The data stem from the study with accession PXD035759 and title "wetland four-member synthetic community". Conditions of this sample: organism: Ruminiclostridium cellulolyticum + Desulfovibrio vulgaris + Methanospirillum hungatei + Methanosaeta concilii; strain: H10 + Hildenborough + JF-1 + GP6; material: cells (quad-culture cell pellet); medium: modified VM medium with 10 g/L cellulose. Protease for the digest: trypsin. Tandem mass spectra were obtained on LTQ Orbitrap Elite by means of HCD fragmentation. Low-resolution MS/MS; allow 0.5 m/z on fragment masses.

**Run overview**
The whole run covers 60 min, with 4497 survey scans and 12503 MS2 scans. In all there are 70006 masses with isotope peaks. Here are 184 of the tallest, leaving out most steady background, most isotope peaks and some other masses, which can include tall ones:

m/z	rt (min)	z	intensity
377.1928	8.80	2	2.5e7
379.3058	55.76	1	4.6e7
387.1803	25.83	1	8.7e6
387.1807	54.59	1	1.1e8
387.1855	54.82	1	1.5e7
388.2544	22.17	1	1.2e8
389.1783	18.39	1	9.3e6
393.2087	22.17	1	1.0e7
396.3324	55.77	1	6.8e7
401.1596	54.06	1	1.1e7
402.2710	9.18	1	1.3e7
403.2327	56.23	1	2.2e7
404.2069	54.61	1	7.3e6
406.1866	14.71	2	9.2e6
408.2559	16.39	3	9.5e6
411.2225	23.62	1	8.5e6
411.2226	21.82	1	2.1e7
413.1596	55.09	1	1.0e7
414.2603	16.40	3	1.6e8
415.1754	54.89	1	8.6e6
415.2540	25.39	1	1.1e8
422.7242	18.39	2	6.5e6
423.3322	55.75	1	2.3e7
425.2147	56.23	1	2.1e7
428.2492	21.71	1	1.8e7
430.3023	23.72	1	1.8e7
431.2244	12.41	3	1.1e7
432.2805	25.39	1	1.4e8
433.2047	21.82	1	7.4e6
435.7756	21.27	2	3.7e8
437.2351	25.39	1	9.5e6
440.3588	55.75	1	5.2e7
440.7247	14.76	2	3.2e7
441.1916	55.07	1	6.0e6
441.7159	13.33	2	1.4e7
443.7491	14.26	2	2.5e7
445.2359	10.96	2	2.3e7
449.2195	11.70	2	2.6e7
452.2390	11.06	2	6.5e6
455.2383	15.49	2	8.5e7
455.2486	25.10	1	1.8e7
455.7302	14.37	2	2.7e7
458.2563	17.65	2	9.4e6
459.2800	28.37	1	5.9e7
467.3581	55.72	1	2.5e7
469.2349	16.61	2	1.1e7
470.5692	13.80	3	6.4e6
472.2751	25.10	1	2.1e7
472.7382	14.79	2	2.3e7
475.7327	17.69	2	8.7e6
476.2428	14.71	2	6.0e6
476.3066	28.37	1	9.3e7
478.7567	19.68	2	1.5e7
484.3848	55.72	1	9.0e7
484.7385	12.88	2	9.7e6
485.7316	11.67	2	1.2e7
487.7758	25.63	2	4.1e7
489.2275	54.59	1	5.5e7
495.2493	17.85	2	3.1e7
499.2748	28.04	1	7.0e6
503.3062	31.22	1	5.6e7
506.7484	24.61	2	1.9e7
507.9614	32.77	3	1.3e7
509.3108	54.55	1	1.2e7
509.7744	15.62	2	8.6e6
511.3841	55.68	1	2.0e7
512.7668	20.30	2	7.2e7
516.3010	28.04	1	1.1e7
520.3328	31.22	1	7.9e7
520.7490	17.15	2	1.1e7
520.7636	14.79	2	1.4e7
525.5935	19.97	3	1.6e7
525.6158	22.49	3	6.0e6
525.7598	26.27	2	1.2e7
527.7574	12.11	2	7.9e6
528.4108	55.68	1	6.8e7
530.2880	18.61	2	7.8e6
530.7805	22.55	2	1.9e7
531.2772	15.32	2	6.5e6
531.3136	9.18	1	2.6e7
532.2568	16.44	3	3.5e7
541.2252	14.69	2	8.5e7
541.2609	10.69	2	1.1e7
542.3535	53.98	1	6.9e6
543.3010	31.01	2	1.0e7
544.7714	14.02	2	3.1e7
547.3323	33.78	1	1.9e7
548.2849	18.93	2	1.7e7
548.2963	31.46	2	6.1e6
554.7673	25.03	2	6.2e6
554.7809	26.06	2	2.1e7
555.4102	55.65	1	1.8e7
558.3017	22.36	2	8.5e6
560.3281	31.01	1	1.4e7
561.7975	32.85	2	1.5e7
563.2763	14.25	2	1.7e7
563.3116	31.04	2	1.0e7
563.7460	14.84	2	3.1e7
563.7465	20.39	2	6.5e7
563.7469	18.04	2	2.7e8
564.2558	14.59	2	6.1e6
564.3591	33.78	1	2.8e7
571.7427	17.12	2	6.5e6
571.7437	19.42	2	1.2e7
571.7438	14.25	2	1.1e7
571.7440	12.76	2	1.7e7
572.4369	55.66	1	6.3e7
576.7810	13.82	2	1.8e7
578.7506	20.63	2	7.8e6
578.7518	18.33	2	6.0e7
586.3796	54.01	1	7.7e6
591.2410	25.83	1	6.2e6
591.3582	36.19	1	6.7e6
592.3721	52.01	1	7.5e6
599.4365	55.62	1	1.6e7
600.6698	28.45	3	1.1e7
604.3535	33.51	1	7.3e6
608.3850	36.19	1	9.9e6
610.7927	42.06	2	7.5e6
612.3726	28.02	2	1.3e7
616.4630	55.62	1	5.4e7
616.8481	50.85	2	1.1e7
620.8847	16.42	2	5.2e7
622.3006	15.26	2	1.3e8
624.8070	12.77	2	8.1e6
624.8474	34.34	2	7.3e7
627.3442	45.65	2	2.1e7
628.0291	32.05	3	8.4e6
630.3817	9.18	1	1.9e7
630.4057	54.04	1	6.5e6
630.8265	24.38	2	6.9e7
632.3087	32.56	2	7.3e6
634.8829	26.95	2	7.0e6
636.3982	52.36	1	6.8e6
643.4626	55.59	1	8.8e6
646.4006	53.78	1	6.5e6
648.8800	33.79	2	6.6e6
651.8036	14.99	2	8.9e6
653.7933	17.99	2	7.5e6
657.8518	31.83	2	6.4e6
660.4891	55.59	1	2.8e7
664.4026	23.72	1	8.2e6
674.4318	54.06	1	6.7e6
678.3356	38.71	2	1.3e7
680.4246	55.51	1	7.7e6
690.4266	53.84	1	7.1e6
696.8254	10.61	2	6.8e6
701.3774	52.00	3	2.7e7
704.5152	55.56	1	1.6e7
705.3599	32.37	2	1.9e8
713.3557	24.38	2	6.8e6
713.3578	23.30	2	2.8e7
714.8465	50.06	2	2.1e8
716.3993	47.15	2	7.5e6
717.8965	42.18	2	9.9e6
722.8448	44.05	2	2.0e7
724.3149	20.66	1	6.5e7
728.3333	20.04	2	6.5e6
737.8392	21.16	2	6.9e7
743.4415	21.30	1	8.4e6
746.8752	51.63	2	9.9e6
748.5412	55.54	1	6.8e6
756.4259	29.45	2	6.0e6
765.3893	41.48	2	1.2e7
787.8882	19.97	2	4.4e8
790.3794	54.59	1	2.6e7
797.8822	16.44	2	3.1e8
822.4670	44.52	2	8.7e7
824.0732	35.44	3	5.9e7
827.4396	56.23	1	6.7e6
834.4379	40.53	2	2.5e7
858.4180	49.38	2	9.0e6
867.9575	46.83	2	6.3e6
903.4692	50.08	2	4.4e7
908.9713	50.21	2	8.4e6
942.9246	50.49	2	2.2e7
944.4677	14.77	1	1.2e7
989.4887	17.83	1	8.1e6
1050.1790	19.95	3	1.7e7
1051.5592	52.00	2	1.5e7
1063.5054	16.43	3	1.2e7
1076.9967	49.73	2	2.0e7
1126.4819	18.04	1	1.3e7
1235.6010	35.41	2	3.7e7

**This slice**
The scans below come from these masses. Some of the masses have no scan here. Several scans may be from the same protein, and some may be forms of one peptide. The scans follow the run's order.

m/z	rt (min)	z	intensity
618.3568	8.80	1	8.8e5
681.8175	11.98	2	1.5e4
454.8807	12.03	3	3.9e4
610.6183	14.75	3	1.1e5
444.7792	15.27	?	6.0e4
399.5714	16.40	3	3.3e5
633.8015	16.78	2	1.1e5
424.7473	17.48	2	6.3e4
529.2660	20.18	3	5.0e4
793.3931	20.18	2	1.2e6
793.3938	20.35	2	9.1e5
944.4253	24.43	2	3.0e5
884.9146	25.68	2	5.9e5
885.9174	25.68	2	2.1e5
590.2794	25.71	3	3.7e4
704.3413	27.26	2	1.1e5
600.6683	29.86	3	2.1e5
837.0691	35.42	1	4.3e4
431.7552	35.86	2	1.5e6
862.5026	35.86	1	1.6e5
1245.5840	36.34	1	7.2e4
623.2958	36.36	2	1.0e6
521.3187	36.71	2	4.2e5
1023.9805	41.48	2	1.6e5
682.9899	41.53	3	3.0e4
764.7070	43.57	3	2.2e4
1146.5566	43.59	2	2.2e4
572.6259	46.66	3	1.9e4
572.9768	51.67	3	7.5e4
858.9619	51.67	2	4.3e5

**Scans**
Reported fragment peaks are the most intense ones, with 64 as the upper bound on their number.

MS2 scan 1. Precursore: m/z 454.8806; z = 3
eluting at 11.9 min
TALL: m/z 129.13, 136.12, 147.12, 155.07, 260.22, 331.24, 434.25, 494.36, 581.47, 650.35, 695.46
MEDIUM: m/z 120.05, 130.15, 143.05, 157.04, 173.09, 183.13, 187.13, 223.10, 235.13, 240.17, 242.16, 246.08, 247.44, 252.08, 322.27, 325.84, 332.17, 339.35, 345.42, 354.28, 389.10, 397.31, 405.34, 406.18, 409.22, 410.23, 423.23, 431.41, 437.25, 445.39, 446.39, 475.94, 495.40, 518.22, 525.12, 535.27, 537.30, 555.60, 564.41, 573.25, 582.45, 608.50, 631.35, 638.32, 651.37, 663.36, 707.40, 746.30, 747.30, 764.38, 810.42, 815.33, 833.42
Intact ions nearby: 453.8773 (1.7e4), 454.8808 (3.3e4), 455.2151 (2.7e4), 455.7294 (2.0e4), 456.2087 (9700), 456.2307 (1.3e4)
Assignments: 129.13 y1-H2O | 136.12 imm Y | 147.12 y1 | 173.09 a2 | 183.13 b2-H2O | 242.16 y2-H2O | 260.22 y2 | 325.84 b6-H2O++ | 331.24 y3 | 354.28 b7-H2O++ | 494.36 y4 | 495.40 y4 iso1 | 535.27 b5-H2O | 581.47 y5 | 582.45 y5 iso1 | 638.32 y6 | 695.46 y7 | 810.42 y8
Putative peptide: EANHTDGGSYALK [very high]
From: Beta-xylanase (Ccel_2320, B8I5C0)

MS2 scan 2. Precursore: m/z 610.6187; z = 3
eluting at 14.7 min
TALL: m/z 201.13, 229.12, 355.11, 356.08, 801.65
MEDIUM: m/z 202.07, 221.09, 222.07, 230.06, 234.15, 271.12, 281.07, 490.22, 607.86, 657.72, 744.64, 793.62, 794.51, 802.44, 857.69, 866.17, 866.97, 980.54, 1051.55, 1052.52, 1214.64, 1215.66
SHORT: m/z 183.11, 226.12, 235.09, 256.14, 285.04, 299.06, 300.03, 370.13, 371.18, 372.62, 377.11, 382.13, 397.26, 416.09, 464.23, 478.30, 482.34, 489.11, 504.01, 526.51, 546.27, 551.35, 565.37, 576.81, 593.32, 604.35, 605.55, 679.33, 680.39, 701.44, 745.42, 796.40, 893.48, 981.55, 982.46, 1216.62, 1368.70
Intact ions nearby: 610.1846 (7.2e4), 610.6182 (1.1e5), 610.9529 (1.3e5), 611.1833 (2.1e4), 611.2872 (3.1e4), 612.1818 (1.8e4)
Assignments: 201.13 a2 | 229.12 b2 | 234.15 y2 | 464.23 y4 | 526.51 y10++ | 607.86 y11++ | 657.72 y12++ | 679.33 y6 | 744.64 y14++ | 794.51 y7 | 801.65 y15++ | 866.17 y16++ | 893.48 y8 | 980.54 y9 | 981.55 y9 iso1 | 1051.55 y10 | 1214.64 y11 | 1215.66 y11 iso1
Putative peptide: VENSSVYASVDSKDDSK [very high]
From: cellulase (Ccel_0429, B8I5Z5)

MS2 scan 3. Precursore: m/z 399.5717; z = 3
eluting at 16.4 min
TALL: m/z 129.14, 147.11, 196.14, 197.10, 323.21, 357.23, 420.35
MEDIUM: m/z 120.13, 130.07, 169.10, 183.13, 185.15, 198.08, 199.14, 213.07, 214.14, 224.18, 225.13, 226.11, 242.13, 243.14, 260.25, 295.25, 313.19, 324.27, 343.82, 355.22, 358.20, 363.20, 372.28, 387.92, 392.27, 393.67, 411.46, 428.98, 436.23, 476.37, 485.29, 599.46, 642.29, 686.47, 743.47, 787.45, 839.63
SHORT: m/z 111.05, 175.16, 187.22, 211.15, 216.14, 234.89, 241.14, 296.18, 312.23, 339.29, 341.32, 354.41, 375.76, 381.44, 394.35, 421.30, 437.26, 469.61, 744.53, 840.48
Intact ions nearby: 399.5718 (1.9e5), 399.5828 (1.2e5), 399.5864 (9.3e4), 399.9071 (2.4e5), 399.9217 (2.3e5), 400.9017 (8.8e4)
Assignments: 129.14 y1-H2O | 147.11 y1 | 226.11 b2-NH3 | 260.25 y2 | 357.23 b3 or y9+++ | 393.67 parent-H2O+++
Putative peptide: QNNEKPIILK [low]
From: Phosphomevalonate dehydratase large subunit (Mhun_1693, Q2FQH8, Methanospirillum hungatei), if the peptide is right

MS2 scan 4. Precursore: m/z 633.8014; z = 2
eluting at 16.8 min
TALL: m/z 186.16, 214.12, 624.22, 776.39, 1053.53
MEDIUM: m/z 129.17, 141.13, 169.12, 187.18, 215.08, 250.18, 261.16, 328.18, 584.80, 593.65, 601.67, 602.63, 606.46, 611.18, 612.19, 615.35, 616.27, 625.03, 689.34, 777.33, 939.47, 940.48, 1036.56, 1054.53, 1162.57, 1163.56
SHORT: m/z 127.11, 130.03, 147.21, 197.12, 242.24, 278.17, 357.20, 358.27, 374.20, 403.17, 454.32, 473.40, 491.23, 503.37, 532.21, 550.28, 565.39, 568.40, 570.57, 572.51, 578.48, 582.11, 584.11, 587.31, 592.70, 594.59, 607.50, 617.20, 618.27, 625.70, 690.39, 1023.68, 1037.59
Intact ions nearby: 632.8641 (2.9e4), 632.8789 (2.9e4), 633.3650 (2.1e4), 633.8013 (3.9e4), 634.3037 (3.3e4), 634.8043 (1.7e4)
Assignments: 129.17 y1-H2O | 147.21 y1 | 186.16 a2 | 197.12 b2-NH3 | 214.12 b2 | 261.16 y2 | 328.18 b3 | 357.20 y3-NH3 | 374.20 y3 | 491.23 b4 | 503.37 y4 | 550.28 a5 | 689.34 y6 | 690.39 y6 iso1 | 776.39 y7 | 777.33 y7 iso1 | 939.47 y8 | 940.48 y8 iso1 | 1036.56 y9-NH3 | 1037.59 y9-NH3 iso1 | 1053.53 y9 | 1054.53 y9 iso1
Putative peptide: NVNYSADEINK [very high]
From: Beta-xylanase (Ccel_2320, B8I5C0)

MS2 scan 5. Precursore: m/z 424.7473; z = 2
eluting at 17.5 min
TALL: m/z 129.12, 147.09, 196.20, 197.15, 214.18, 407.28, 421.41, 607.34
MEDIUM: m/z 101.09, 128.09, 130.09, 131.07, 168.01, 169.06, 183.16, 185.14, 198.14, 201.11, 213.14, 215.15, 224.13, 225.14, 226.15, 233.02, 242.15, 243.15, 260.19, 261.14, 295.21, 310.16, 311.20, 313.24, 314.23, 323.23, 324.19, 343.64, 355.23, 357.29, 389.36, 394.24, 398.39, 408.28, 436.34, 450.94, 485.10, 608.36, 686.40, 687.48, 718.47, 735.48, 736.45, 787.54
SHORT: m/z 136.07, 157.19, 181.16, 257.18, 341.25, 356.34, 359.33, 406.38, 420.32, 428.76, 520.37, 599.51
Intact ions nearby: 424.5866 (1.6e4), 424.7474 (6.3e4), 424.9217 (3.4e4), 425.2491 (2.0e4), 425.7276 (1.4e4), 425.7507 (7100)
Assignments: 129.12 y1-H2O | 136.07 imm Y | 147.09 y1 | 214.18 a2 | 224.13 b2-H2O | 242.15 b2 | 310.16 y2 | 407.28 y3 | 408.28 y3 iso1 | 520.37 y4 | 607.34 y5 | 608.36 y5 iso1 | 735.48 y6 | 736.45 y6 iso1
Putative peptide: IQSLPYK [very high]
From: cellulase (Ccel_0429, B8I5Z5)

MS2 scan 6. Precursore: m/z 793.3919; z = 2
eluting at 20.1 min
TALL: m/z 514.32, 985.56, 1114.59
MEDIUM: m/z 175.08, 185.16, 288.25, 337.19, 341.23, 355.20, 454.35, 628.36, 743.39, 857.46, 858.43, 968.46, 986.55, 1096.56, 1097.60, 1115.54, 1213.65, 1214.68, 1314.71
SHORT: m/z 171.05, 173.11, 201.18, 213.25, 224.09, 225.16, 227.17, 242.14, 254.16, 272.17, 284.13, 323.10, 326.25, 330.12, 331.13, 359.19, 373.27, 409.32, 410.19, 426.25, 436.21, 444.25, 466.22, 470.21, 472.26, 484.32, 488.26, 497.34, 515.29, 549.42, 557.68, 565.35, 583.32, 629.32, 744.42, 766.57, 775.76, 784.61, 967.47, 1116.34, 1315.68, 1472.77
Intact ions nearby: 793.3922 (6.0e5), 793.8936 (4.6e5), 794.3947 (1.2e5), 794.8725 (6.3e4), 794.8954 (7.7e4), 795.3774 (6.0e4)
Assignments: 171.05 b2 | 175.08 y1 | 254.16 b3-H2O | 272.17 b3 | 288.25 y2 | 355.20 b4-H2O | 373.27 b4 | 444.25 a5 | 454.35 b5-H2O | 472.26 b5 | 484.32 y8-H2O++ | 497.34 y4-NH3 | 514.32 y4 | 515.29 y4 iso1 | 583.32 b6-H2O | 628.36 y5 | 629.32 y5 iso1 | 743.39 y6 | 744.42 y6 iso1 | 784.61 parent-H2O++ | 857.46 y7 | 858.43 y7 iso1 | 967.47 y8-H2O | 968.46 y8-NH3 | 985.56 y8 | 986.55 y8 iso1 | 1096.56 y9-H2O | 1097.60 y9-NH3 | 1114.59 y9 | 1115.54 y9 iso1 | 1213.65 y10 | 1214.68 y10 iso1 | 1314.71 y11 | 1315.68 y11 iso1 | 1472.77 y13
Putative peptide: IGTTVEQNDNPQ(+0.98)IR [very high]
From: Large ribosomal subunit protein uL30 (rpmD, B8I7Z7)

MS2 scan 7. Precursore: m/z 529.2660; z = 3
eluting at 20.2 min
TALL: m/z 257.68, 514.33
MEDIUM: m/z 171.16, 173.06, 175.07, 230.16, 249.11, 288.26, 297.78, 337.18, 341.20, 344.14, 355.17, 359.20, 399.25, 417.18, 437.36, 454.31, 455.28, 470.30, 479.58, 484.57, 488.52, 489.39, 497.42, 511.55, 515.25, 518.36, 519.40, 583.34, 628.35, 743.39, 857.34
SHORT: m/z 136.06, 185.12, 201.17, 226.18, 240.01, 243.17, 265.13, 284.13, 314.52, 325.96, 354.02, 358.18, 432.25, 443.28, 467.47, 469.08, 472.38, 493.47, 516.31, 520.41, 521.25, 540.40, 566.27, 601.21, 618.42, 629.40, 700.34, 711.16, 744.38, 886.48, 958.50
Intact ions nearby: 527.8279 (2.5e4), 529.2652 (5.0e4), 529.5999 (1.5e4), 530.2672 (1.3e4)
Same neutral mass as scan 6, at another charge and at about the same time. Recurring here: scan 6's b2, b5, y1, y2, y4, y5, y6 and y7.
Assignments: 171.16 b2 | 175.07 y1 | 257.68 y4++ | 288.26 y2 | 399.25 y3-H2O | 417.18 y3 | 454.31 b5-H2O | 472.38 b5 | 493.47 y8++ | 514.33 y4 | 515.25 y4 iso1 | 583.34 b6-H2O | 628.35 y5 | 629.40 y5 iso1 | 743.39 y6 | 744.38 y6 iso1 | 857.34 y7 | 958.50 b9
Putative peptide: IGTTVEQNDNPQ(+0.98)IR [very high]
From: Large ribosomal subunit protein uL30 (rpmD, B8I7Z7)

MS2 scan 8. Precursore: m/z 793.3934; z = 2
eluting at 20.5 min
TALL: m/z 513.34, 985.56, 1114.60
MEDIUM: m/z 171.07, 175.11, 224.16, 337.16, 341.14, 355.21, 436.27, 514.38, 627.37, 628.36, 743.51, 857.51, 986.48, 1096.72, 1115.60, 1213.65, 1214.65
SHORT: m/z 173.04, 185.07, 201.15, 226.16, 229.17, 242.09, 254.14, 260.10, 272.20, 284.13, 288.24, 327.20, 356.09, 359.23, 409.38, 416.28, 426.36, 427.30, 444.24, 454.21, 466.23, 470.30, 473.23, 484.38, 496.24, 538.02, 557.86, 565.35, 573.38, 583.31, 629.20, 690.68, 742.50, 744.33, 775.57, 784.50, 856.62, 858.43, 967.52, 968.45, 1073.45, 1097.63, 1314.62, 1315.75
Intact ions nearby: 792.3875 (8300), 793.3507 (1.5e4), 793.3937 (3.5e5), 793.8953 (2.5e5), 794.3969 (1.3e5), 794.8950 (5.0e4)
Same precursor as scan 6 and at about the same time. A modification may sit on another residue here, which would move the fragments between the two sites. Recurring here: scan 6's y2, y5, y6, y7, y8, y9, y10 and y11.
Assignments: 171.07 b2 | 175.11 y1 | 254.14 b3-H2O | 272.20 b3 | 288.24 y2 | 355.21 b4-H2O | 356.09 b4-H2O iso1 | 416.28 y3 | 444.24 a5 | 454.21 b5-H2O | 513.34 y4 | 514.38 y4 iso1 | 557.86 y9++ | 573.38 a6 | 583.31 b6-H2O | 628.36 y5 | 629.20 y5 iso1 | 743.51 y6 | 744.33 y6 iso1 | 784.50 parent-H2O++ | 857.51 y7 | 858.43 y7 iso1 | 967.52 y8-H2O | 968.45 y8-NH3 | 985.56 y8 | 986.48 y8 iso1 | 1073.45 b10 | 1114.60 y9 | 1115.60 y9 iso1 | 1213.65 y10 | 1214.65 y10 iso1 | 1314.62 y11 | 1315.75 y11 iso1
Putative peptide: IGTTVEQNDN(+0.98)PQIR [moderate] / IGTTVEQN(+0.98)DNPQIR [very low] / IGTTVEQ(+0.98)NDNPQIR [very low]
From: Large ribosomal subunit protein uL30 (rpmD, B8I7Z7)

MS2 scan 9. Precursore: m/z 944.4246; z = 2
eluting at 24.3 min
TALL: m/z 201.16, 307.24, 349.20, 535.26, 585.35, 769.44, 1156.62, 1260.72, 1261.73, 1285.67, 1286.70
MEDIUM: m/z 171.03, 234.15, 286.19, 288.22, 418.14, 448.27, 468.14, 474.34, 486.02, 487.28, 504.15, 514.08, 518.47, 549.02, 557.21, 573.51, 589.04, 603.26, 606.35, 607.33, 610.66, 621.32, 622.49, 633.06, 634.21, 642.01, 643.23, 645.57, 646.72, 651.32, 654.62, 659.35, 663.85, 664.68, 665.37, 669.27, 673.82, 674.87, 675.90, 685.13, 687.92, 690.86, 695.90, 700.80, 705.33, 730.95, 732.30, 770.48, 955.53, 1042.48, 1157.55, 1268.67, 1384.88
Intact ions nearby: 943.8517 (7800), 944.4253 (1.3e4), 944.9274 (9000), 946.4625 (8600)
Assignments: 201.16 b2 | 234.15 y2 | 349.20 y3 | 448.27 y4 | 504.15 b5 | 535.26 y5 | 585.35 b6-H2O | 603.26 b6 | 606.35 y6 | 732.30 b7 | 769.44 y7 | 770.48 y7 iso1 | 955.53 y9 | 1042.48 y10 | 1156.62 y11 | 1157.55 y11 iso1 | 1268.67 y12-NH3 | 1285.67 y12 | 1286.70 y12 iso1 | 1384.88 y13
Putative peptide: AETSDVENSSVYASVDSK [very high]
From: cellulase (Ccel_0429, B8I5Z5)

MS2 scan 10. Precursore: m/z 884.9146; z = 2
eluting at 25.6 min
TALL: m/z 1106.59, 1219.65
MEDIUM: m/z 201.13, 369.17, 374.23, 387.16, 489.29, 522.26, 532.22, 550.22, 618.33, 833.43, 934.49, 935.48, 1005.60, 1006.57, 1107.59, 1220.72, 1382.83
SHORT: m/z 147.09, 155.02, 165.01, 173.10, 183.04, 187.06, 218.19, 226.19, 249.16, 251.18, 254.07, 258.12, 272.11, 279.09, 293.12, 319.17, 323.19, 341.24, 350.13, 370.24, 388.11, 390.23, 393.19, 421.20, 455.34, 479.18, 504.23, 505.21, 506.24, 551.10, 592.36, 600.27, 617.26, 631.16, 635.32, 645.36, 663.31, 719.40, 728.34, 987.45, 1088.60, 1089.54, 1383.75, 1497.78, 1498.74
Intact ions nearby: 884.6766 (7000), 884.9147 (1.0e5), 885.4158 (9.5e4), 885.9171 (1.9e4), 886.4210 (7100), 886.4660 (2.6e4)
Assignments: 147.09 y1 | 173.10 a2 | 183.04 b2-H2O | 201.13 b2 | 218.19 y2 | 254.07 b3-H2O | 272.11 b3 | 369.17 b4-H2O | 370.24 b4-H2O iso1 | 374.23 y4 | 387.16 b4 | 388.11 b4 iso1 | 489.29 y5 | 522.26 a5 | 532.22 b5-H2O | 550.22 b5 | 551.10 b5 iso1 | 600.27 y6-H2O | 618.33 y6 | 635.32 a6 | 645.36 b6-H2O | 663.31 b6 | 719.40 y7 | 833.43 y8 | 934.49 y9 | 935.48 y9 iso1 | 987.45 y10-H2O | 1005.60 y10 | 1006.57 y10 iso1 | 1088.60 y11-H2O | 1106.59 y11 | 1107.59 y11 iso1 | 1219.65 y12 | 1220.72 y12 iso1 | 1382.83 y13 | 1383.75 y13 iso1 | 1497.78 y14 | 1498.74 y14 iso1
Putative peptide: EAADYITATNTEDGVAK [very high]
From: Cof-like hydrolase (Ccel_2207, B8I4P5)

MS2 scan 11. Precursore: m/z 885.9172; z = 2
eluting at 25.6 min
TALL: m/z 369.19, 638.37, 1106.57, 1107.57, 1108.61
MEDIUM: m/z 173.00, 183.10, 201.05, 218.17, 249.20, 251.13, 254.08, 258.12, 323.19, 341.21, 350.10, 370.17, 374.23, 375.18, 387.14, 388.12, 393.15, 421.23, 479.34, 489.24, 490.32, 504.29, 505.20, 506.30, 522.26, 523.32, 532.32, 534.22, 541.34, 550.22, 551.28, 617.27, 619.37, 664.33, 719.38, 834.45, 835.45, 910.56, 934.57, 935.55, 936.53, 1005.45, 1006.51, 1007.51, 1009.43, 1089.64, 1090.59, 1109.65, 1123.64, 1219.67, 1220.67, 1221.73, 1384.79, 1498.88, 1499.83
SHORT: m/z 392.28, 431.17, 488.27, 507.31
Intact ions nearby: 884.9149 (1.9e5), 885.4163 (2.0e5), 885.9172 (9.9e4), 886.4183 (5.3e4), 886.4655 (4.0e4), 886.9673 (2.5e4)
Assignments: 173.00 a2 | 183.10 b2-H2O | 201.05 b2 | 218.17 y2 | 254.08 b3-H2O | 369.19 b4-H2O | 374.23 y4 | 387.14 b4 | 489.24 y5 | 522.26 a5 | 550.22 b5 | 719.38 y7 | 835.45 b8 | 934.57 y9 | 1005.45 y10 | 1106.57 y11 | 1219.67 y12
Putative peptide: EAADYITATNTEDGVAK with an M+2 precursor [high] / EAADYITATN(+0.98)TEDGVAK with an M+1 precursor [very low]
From: Cof-like hydrolase (Ccel_2207, B8I4P5)

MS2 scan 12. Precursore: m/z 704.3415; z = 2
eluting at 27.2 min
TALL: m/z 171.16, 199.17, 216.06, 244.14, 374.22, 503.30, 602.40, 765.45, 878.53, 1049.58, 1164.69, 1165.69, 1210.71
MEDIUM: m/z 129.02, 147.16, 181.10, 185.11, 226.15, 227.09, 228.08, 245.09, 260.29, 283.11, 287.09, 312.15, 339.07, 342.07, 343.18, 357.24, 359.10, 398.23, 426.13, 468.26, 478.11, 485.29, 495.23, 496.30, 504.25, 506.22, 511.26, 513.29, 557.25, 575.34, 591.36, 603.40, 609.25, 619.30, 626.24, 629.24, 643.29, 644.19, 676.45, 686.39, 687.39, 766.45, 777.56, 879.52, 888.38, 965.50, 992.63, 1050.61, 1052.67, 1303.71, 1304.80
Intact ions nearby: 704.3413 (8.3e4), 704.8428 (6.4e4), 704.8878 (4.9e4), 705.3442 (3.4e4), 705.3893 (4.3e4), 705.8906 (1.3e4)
Assignments: 147.16 y1 | 216.06 a2 | 226.15 b2-H2O | 244.14 b2 | 260.29 y2 | 342.07 b3-NH3 | 357.24 y3-NH3 | 359.10 b3 | 374.22 y3 | 398.23 b4-H2O | 485.29 y4-H2O | 503.30 y4 | 504.25 y4 iso1 | 513.29 b5-NH3 | 602.40 y5 | 603.40 y5 iso1 | 626.24 b6-NH3 | 643.29 b6 | 765.45 y6 | 766.45 y6 iso1 | 878.53 y7 | 879.52 y7 iso1 | 888.38 b8-NH3 | 992.63 y8 | 1049.58 y9 | 1050.61 y9 iso1 | 1164.69 y10 | 1165.69 y10 iso1
Putative peptide: NEDGNLYVENIK [very high]
From: DNA-(apurinic or apyrimidinic site) lyase (Ccel_3329, B8I162)

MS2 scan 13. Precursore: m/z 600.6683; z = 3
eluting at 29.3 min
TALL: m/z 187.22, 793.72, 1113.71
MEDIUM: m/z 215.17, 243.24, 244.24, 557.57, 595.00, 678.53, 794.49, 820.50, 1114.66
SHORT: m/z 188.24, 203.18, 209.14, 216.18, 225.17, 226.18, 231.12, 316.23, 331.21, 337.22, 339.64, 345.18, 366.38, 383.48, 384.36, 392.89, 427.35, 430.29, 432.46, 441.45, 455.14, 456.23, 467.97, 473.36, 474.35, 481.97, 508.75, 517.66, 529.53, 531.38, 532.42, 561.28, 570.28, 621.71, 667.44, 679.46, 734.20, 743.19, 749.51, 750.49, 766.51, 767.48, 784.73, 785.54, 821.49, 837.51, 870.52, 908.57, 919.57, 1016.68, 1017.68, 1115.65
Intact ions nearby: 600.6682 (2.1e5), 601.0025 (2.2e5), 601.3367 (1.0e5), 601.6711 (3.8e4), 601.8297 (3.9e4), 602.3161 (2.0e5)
Assignments: 187.22 a2 | 215.17 b2 | 226.18 y2-H2O | 244.24 y2 | 316.23 b3 | 331.21 y3 | 430.29 y4 | 441.45 b8++ | 481.97 b9-H2O++ | 531.38 y5 | 532.42 y5 iso1 | 557.57 y11++ | 595.00 parent-H2O+++ | 621.71 y12++ | 678.53 y6 or y13++ | 743.19 y14++ | 749.51 y7 | 750.49 y7 iso1 | 766.51 b7-H2O | 793.72 y15++ | 820.50 y8 | 821.49 y8 iso1 | 919.57 y9 | 1016.68 y10 | 1017.68 y10 iso1 | 1113.71 y11 | 1114.66 y11 iso1
Putative peptide: TITENKPPVAAFTVSPK [very high]
From: cellulase (Ccel_0429, B8I5Z5)

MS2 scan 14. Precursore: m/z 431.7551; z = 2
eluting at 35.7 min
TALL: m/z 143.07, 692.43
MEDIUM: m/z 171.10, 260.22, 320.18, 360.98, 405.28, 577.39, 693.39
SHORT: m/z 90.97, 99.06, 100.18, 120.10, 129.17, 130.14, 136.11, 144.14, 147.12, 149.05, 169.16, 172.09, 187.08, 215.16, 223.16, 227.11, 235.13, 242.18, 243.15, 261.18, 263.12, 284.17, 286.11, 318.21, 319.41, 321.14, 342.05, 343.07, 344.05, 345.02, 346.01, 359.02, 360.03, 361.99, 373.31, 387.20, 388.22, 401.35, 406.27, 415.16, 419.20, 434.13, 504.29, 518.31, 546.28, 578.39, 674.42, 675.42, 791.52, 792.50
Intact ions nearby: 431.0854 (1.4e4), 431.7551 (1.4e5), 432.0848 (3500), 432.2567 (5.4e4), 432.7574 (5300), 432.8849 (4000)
Assignments: 129.17 y1-H2O | 143.07 a2 | 147.12 y1 | 171.10 b2 | 242.18 y2-H2O | 260.22 y2 | 286.11 b3 | 373.31 y3 | 405.28 a4 | 415.16 b4-H2O | 577.39 y5 | 578.39 y5 iso1 | 692.43 y6 | 693.39 y6 iso1 | 791.52 y7 | 792.50 y7 iso1
Putative peptide: AVDFGILK [very high]
From: cellulase (Ccel_0429, B8I5Z5)

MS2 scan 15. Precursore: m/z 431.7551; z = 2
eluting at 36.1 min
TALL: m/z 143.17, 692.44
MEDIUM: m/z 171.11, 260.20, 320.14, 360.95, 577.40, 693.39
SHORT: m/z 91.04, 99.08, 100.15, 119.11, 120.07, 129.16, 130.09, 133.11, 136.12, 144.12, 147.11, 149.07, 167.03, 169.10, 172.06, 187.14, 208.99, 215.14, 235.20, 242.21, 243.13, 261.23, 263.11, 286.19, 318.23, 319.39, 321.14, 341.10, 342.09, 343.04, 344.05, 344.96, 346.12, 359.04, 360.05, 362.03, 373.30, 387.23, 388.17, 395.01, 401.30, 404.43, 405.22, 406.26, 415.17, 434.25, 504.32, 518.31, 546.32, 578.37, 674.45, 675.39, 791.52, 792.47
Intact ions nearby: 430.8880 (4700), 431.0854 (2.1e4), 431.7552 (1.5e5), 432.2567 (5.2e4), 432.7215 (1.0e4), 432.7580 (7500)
Same precursor as scan 14 and at about the same time. The peaks in common include that scan's b2, b3, y1, y2, y3, y5, y6 and y7.
Assignments: 129.16 y1-H2O | 143.17 a2 | 147.11 y1 | 171.11 b2 | 242.21 y2-H2O | 260.20 y2 | 286.19 b3 | 373.30 y3 | 405.22 a4 | 415.17 b4-H2O | 577.40 y5 | 578.37 y5 iso1 | 674.45 y6-H2O | 692.44 y6 | 693.39 y6 iso1 | 791.52 y7 | 792.47 y7 iso1
Putative peptide: AVDFGILK [very high]
From: cellulase (Ccel_0429, B8I5Z5)

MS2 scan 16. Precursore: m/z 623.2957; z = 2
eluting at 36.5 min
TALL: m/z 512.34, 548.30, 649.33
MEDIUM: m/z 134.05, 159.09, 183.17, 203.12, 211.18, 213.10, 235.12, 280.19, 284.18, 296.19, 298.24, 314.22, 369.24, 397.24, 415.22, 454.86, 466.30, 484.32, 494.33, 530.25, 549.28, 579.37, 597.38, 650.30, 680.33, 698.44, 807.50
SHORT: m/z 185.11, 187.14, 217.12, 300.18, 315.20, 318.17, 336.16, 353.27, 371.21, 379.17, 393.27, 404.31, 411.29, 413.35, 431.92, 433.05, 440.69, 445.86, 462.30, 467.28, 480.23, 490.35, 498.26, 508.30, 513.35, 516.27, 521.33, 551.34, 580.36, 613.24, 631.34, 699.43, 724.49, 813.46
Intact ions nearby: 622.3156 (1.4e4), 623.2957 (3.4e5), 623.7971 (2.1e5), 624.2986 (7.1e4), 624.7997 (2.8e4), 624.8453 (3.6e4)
Assignments: 134.05 y1 | 159.09 a2 | 187.14 b2 | 217.12 y2-H2O | 235.12 y2 | 284.18 b3 | 318.17 y3-H2O | 336.16 y3 | 369.24 a4 | 379.17 b4-H2O | 397.24 b4 | 466.30 b5-H2O | 484.32 b5 | 530.25 y5-H2O | 548.30 y5 | 549.28 y5 iso1 | 579.37 b6-H2O | 597.38 b6 | 631.34 y6-H2O | 649.33 y6 | 650.30 y6 iso1 | 680.33 b7-H2O | 698.44 b7 | 699.43 b7 iso1
Putative peptide: DAPLSLTPDTTD [very high]
From: cellulase (Ccel_0429, B8I5Z5)

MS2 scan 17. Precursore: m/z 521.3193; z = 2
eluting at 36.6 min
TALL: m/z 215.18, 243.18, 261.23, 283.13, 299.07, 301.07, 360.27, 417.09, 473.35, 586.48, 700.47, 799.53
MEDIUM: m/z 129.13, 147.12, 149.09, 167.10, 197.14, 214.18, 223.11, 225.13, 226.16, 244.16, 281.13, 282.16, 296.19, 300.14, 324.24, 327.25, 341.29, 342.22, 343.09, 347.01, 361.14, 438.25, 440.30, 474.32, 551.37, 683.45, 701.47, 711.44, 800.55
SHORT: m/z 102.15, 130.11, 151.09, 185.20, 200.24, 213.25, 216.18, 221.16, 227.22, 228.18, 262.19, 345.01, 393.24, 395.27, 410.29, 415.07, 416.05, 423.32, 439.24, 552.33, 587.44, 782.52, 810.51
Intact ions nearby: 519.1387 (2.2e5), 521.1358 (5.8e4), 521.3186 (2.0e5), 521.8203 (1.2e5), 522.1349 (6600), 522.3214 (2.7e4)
Assignments: 102.15 a1 | 129.13 y1-H2O | 147.12 y1 | 215.18 a2 | 225.13 b2-H2O | 243.18 b2 | 261.23 y2 | 324.24 b3-H2O | 360.27 y3 | 361.14 y3 iso1 | 438.25 b4-H2O | 473.35 y4 | 474.32 y4 iso1 | 551.37 b5-H2O | 586.48 y5 | 587.44 y5 iso1 | 683.45 y6-NH3 | 700.47 y6 | 701.47 y6 iso1 | 782.52 y7-NH3 | 799.53 y7 | 800.55 y7 iso1
Putative peptide: ELVNLLVNK [very high]
From: cellulase (Ccel_0429, B8I5Z5)

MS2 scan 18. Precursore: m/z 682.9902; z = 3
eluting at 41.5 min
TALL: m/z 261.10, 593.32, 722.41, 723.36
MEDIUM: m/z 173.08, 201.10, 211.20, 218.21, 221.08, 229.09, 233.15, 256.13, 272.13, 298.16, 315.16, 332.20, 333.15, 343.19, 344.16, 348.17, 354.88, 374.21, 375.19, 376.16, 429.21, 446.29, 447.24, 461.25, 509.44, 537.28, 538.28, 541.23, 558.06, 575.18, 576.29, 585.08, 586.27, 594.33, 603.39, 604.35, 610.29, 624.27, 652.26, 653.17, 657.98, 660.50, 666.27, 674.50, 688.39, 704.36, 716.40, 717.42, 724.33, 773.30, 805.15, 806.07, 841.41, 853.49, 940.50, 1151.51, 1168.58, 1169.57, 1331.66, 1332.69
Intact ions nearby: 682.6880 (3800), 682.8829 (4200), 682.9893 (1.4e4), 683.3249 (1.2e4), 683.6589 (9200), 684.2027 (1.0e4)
Assignments: 218.21 y2 | 256.13 b3 | 332.20 y3 | 343.19 b4 | 429.21 y4-NH3 | 446.29 y4 | 585.08 y10++ | 593.32 y5 | 594.33 y5 iso1 | 603.39 b6 | 666.27 y11++ | 704.36 y6-H2O | 716.40 b7 | 722.41 y6 | 723.36 y6 iso1 | 940.50 y7 | 1151.51 y10-NH3 | 1168.58 y10 | 1169.57 y10 iso1 | 1331.66 y11
Putative peptide: AAISPYIYGGNW(+31.99)EFNNAK [high]
From: cellulase (Ccel_0429, B8I5Z5)

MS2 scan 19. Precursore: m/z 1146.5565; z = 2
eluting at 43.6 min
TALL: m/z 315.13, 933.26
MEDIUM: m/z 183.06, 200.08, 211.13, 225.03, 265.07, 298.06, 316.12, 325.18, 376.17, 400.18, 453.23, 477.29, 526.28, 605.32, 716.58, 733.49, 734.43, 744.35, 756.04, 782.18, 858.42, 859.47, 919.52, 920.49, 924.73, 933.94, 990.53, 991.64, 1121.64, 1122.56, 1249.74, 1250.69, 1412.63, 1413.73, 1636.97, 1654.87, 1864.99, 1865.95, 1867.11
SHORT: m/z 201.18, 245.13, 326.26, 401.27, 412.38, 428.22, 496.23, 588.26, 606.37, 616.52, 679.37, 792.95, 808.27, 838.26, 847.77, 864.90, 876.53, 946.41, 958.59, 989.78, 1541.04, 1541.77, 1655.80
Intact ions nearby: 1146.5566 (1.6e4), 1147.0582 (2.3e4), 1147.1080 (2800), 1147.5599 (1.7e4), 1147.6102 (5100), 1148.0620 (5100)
Assignments: 183.06 b2-NH3 | 200.08 b2 | 298.06 b3-NH3 | 315.13 b3 | 376.17 y4 | 400.18 a4 | 428.22 b4 | 477.29 y5 | 496.23 y10++ | 588.26 y7-NH3 | 605.32 y7 | 606.37 y7 iso1 | 616.52 y12-H2O++ | 733.49 y8 | 919.52 y9 | 920.49 y9 iso1 | 933.26 y17++ | 989.78 y18++ | 990.53 y10 | 991.64 y10 iso1 | 1121.64 y11 | 1122.56 y11 iso1 | 1249.74 y12 | 1250.69 y12 iso1 | 1412.63 y13 | 1413.73 y13 iso1 | 1541.04 y14 | 1541.77 b13-H2O | 1654.87 y15 | 1655.80 y15 iso1 | 1864.99 y17
Putative peptide: AQDIPINQYQMAWQGATGTAK [very high]
From: Beta-xylanase (Ccel_2320, B8I5C0)

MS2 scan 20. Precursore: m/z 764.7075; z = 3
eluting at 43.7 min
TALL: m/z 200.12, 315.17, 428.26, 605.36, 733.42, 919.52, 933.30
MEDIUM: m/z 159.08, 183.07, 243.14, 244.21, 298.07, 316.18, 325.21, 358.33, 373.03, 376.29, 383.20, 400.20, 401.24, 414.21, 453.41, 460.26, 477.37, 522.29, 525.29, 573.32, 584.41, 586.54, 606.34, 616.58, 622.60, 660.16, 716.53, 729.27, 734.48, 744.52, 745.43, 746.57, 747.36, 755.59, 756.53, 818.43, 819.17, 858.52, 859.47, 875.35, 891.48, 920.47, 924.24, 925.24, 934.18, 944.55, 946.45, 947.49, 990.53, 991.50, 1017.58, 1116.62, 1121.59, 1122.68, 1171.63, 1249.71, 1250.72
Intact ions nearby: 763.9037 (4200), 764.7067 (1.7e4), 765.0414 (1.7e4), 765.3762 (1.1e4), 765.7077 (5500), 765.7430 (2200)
Same neutral mass as scan 19, at another charge and at about the same time. Shared peaks include scan 19's y5, y7, y8, y9, y10, y11, y12 and y17++.
Assignments: 159.08 imm W | 183.07 b2-NH3 | 200.12 b2 | 315.17 b3 | 376.29 y4 | 428.26 b4 | 460.26 y5-NH3 or y9++ | 477.37 y5 | 525.29 b5 | 586.54 b10++ | 605.36 y7 | 606.34 y7 iso1 | 733.42 y8 | 734.48 y8 iso1 | 919.52 y9 | 920.47 y9 iso1 | 933.30 y17++ | 990.53 y10 | 991.50 y10 iso1 | 1121.59 y11 | 1122.68 y11 iso1 | 1171.63 b10 | 1249.71 y12
Putative peptide: AQDIPINQYQMAWQGATGTAK [very high]
From: Beta-xylanase (Ccel_2320, B8I5C0)

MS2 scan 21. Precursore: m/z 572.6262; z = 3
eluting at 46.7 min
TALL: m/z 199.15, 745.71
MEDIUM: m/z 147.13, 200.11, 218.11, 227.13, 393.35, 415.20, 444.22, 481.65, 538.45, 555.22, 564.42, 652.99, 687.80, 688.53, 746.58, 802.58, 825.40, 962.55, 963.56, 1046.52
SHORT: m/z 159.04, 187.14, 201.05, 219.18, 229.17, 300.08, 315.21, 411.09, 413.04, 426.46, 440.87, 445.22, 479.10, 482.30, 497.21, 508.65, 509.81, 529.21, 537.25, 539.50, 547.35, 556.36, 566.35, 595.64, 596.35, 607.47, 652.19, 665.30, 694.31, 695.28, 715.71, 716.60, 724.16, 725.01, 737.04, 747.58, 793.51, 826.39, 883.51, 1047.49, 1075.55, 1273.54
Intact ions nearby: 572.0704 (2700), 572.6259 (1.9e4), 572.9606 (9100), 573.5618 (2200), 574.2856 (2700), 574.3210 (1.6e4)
Assignments: 147.13 y1 | 199.15 a2 | 218.11 y2 | 227.13 b2 | 444.22 y4 | 481.65 y7++ | 538.45 y8++ | 555.22 b9++ | 607.47 y5 | 687.80 y11++ | 745.71 y12++ | 825.40 y6 | 826.39 y6 iso1 | 962.55 y7 | 1075.55 y8
Putative peptide: LIDALDLHW(+31.99)YPEAK [high]
From: cellulase (Ccel_0429, B8I5Z5)

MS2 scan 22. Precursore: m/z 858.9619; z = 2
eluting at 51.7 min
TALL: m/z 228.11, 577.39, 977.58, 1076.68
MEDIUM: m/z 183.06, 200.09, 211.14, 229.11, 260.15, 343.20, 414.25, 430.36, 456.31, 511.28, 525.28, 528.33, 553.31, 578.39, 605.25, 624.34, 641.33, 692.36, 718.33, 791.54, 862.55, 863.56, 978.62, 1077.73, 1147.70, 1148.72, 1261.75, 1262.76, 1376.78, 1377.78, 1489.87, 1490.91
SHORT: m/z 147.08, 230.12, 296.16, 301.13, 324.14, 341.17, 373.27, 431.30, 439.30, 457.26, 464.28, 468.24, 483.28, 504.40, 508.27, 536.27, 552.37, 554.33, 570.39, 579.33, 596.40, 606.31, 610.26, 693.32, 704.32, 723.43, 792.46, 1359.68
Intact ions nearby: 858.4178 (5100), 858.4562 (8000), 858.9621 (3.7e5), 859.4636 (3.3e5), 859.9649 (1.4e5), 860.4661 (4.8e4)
Against scan 14, this peptide measures about 854.41 Da heavier. The peaks in common include scan 14's y1, y2, y3, y5, y6 and y7.
Assignments: 147.08 y1 | 200.09 a2 | 211.14 b2-NH3 | 228.11 b2 | 260.15 y2 | 324.14 b3-NH3 | 341.17 b3 | 373.27 y3 | 430.36 y4 | 431.30 y4 iso1 | 439.30 b4-NH3 | 456.31 b4 | 552.37 b5-H2O | 553.31 b5-NH3 | 554.33 b5-NH3 iso1 | 570.39 b5 | 577.39 y5 | 578.39 y5 iso1 | 624.34 b6-NH3 | 641.33 b6 | 692.36 y6 | 693.32 y6 iso1 | 723.43 b7-NH3 | 791.54 y7 | 792.46 y7 iso1 | 862.55 y8 | 863.56 y8 iso1 | 977.58 y9 | 978.62 y9 iso1 | 1076.68 y10 | 1077.73 y10 iso1 | 1147.70 y11 | 1148.72 y11 iso1 | 1261.75 y12 | 1262.76 y12 iso1 | 1359.68 y13-NH3 | 1376.78 y13 | 1377.78 y13 iso1 | 1489.87 y14 | 1490.91 y14 iso1
Putative peptide: LNLDNAVDAVDFGILK [very high]
From: cellulase (Ccel_0429, B8I5Z5)

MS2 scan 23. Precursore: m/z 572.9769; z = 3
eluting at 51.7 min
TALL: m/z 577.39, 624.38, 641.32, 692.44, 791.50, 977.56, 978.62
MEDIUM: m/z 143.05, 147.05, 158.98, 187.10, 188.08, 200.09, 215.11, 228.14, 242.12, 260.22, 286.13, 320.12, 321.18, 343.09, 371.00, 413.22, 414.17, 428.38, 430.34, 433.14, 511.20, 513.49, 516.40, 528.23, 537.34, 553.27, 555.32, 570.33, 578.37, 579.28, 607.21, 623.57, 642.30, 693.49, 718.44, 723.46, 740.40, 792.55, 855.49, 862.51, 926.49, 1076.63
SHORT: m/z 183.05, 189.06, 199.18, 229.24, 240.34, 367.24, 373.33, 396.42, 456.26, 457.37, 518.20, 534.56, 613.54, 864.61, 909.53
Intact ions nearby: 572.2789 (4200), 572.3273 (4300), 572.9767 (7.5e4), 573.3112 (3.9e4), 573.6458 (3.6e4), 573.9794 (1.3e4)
Same neutral mass as scan 22, at another charge and at about the same time. Recurring here: that scan's y3, y4, y5, y6, y7, y8, y9 and y10.
Assignments: 147.05 y1 | 200.09 a2 | 228.14 b2 | 260.22 y2 | 373.33 y3 | 396.42 y7++ | 428.38 b8++ | 430.34 y4 | 456.26 b4 | 513.49 b10++ | 553.27 b5-NH3 | 570.33 b5 | 577.39 y5 | 578.37 y5 iso1 | 624.38 b6-NH3 | 641.32 b6 | 642.30 b6 iso1 | 692.44 y6 | 693.49 y6 iso1 | 740.40 b7 | 791.50 y7 | 792.55 y7 iso1 | 855.49 b8 | 862.51 y8 | 926.49 b9 | 977.56 y9 | 978.62 y9 iso1 | 1076.63 y10
Putative peptide: LNLDNAVDAVDFGILK [very high]
From: cellulase (Ccel_0429, B8I5Z5)

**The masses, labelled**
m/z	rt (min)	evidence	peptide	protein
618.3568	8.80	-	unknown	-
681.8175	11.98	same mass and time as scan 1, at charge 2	EANHTDGGSYALK	Beta-xylanase (B8I5C0)
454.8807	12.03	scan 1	EANHTDGGSYALK	Beta-xylanase (B8I5C0)
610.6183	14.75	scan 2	VENSSVYASVDSKDDSK	cellulase (B8I5Z5)
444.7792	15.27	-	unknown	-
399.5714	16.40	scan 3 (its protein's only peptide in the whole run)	QNNEKPIILK (uncertain)	Phosphomevalonate dehydratase large subunit (Q2FQH8), if the peptide is right (rests on one peptide)
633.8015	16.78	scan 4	NVNYSADEINK	Beta-xylanase (B8I5C0)
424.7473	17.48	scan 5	IQSLPYK	cellulase (B8I5Z5)
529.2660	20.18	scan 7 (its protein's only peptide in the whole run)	IGTTVEQNDNPQ(+0.98)IR	rpmD (rests on one peptide)
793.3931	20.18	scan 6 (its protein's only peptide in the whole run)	IGTTVEQNDNPQ(+0.98)IR	rpmD (rests on one peptide)
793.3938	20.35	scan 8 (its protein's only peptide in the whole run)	IGTTVEQNDN(+0.98)PQIR (site uncertain)	rpmD (rests on one peptide)
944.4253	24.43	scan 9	AETSDVENSSVYASVDSK	cellulase (B8I5Z5)
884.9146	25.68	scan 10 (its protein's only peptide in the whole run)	EAADYITATNTEDGVAK	Cof-like hydrolase (B8I4P5) (rests on one peptide)
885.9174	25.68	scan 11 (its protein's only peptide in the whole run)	EAADYITATNTEDGVAK with an M+2 precursor	Cof-like hydrolase (B8I4P5) (rests on one peptide)
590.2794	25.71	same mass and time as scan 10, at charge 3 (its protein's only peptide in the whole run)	EAADYITATNTEDGVAK	Cof-like hydrolase (B8I4P5) (rests on one peptide)
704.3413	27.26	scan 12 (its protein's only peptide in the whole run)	NEDGNLYVENIK	DNA-(apurinic or apyrimidinic site) lyase (B8I162) (rests on one peptide)
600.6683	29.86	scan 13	TITENKPPVAAFTVSPK	cellulase (B8I5Z5)
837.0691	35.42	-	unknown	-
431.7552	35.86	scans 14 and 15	AVDFGILK	cellulase (B8I5Z5)
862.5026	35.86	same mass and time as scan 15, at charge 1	AVDFGILK	cellulase (B8I5Z5)
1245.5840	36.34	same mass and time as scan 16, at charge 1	DAPLSLTPDTTD	cellulase (B8I5Z5)
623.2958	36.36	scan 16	DAPLSLTPDTTD	cellulase (B8I5Z5)
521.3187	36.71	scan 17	ELVNLLVNK	cellulase (B8I5Z5)
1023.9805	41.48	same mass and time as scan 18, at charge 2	AAISPYIYGGNW(+31.99)EFNNAK	cellulase (B8I5Z5)
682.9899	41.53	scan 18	AAISPYIYGGNW(+31.99)EFNNAK	cellulase (B8I5Z5)
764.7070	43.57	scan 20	AQDIPINQYQMAWQGATGTAK	Beta-xylanase (B8I5C0)
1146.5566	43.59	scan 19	AQDIPINQYQMAWQGATGTAK	Beta-xylanase (B8I5C0)
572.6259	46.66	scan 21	LIDALDLHW(+31.99)YPEAK	cellulase (B8I5Z5)
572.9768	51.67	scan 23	LNLDNAVDAVDFGILK	cellulase (B8I5Z5)
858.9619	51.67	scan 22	LNLDNAVDAVDFGILK	cellulase (B8I5Z5)

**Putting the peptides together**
- Scans 1, 4, 19 and 20: 3 peptides of Beta-xylanase (Ccel_2320, B8I5C0). These scans cover residues 225-237, 730-750 and 983-993 of its 1050 residues.
- Scans 2, 5, 9, 13, 14, 15, 16, 17, 18, 21, 22 and 23: 10 peptides of cellulase (Ccel_0429, B8I5Z5). These scans cover residues 49-66, 171-182, 189-197, 305-318, 451-472, 584-599 and 606-629 of its 861 residues.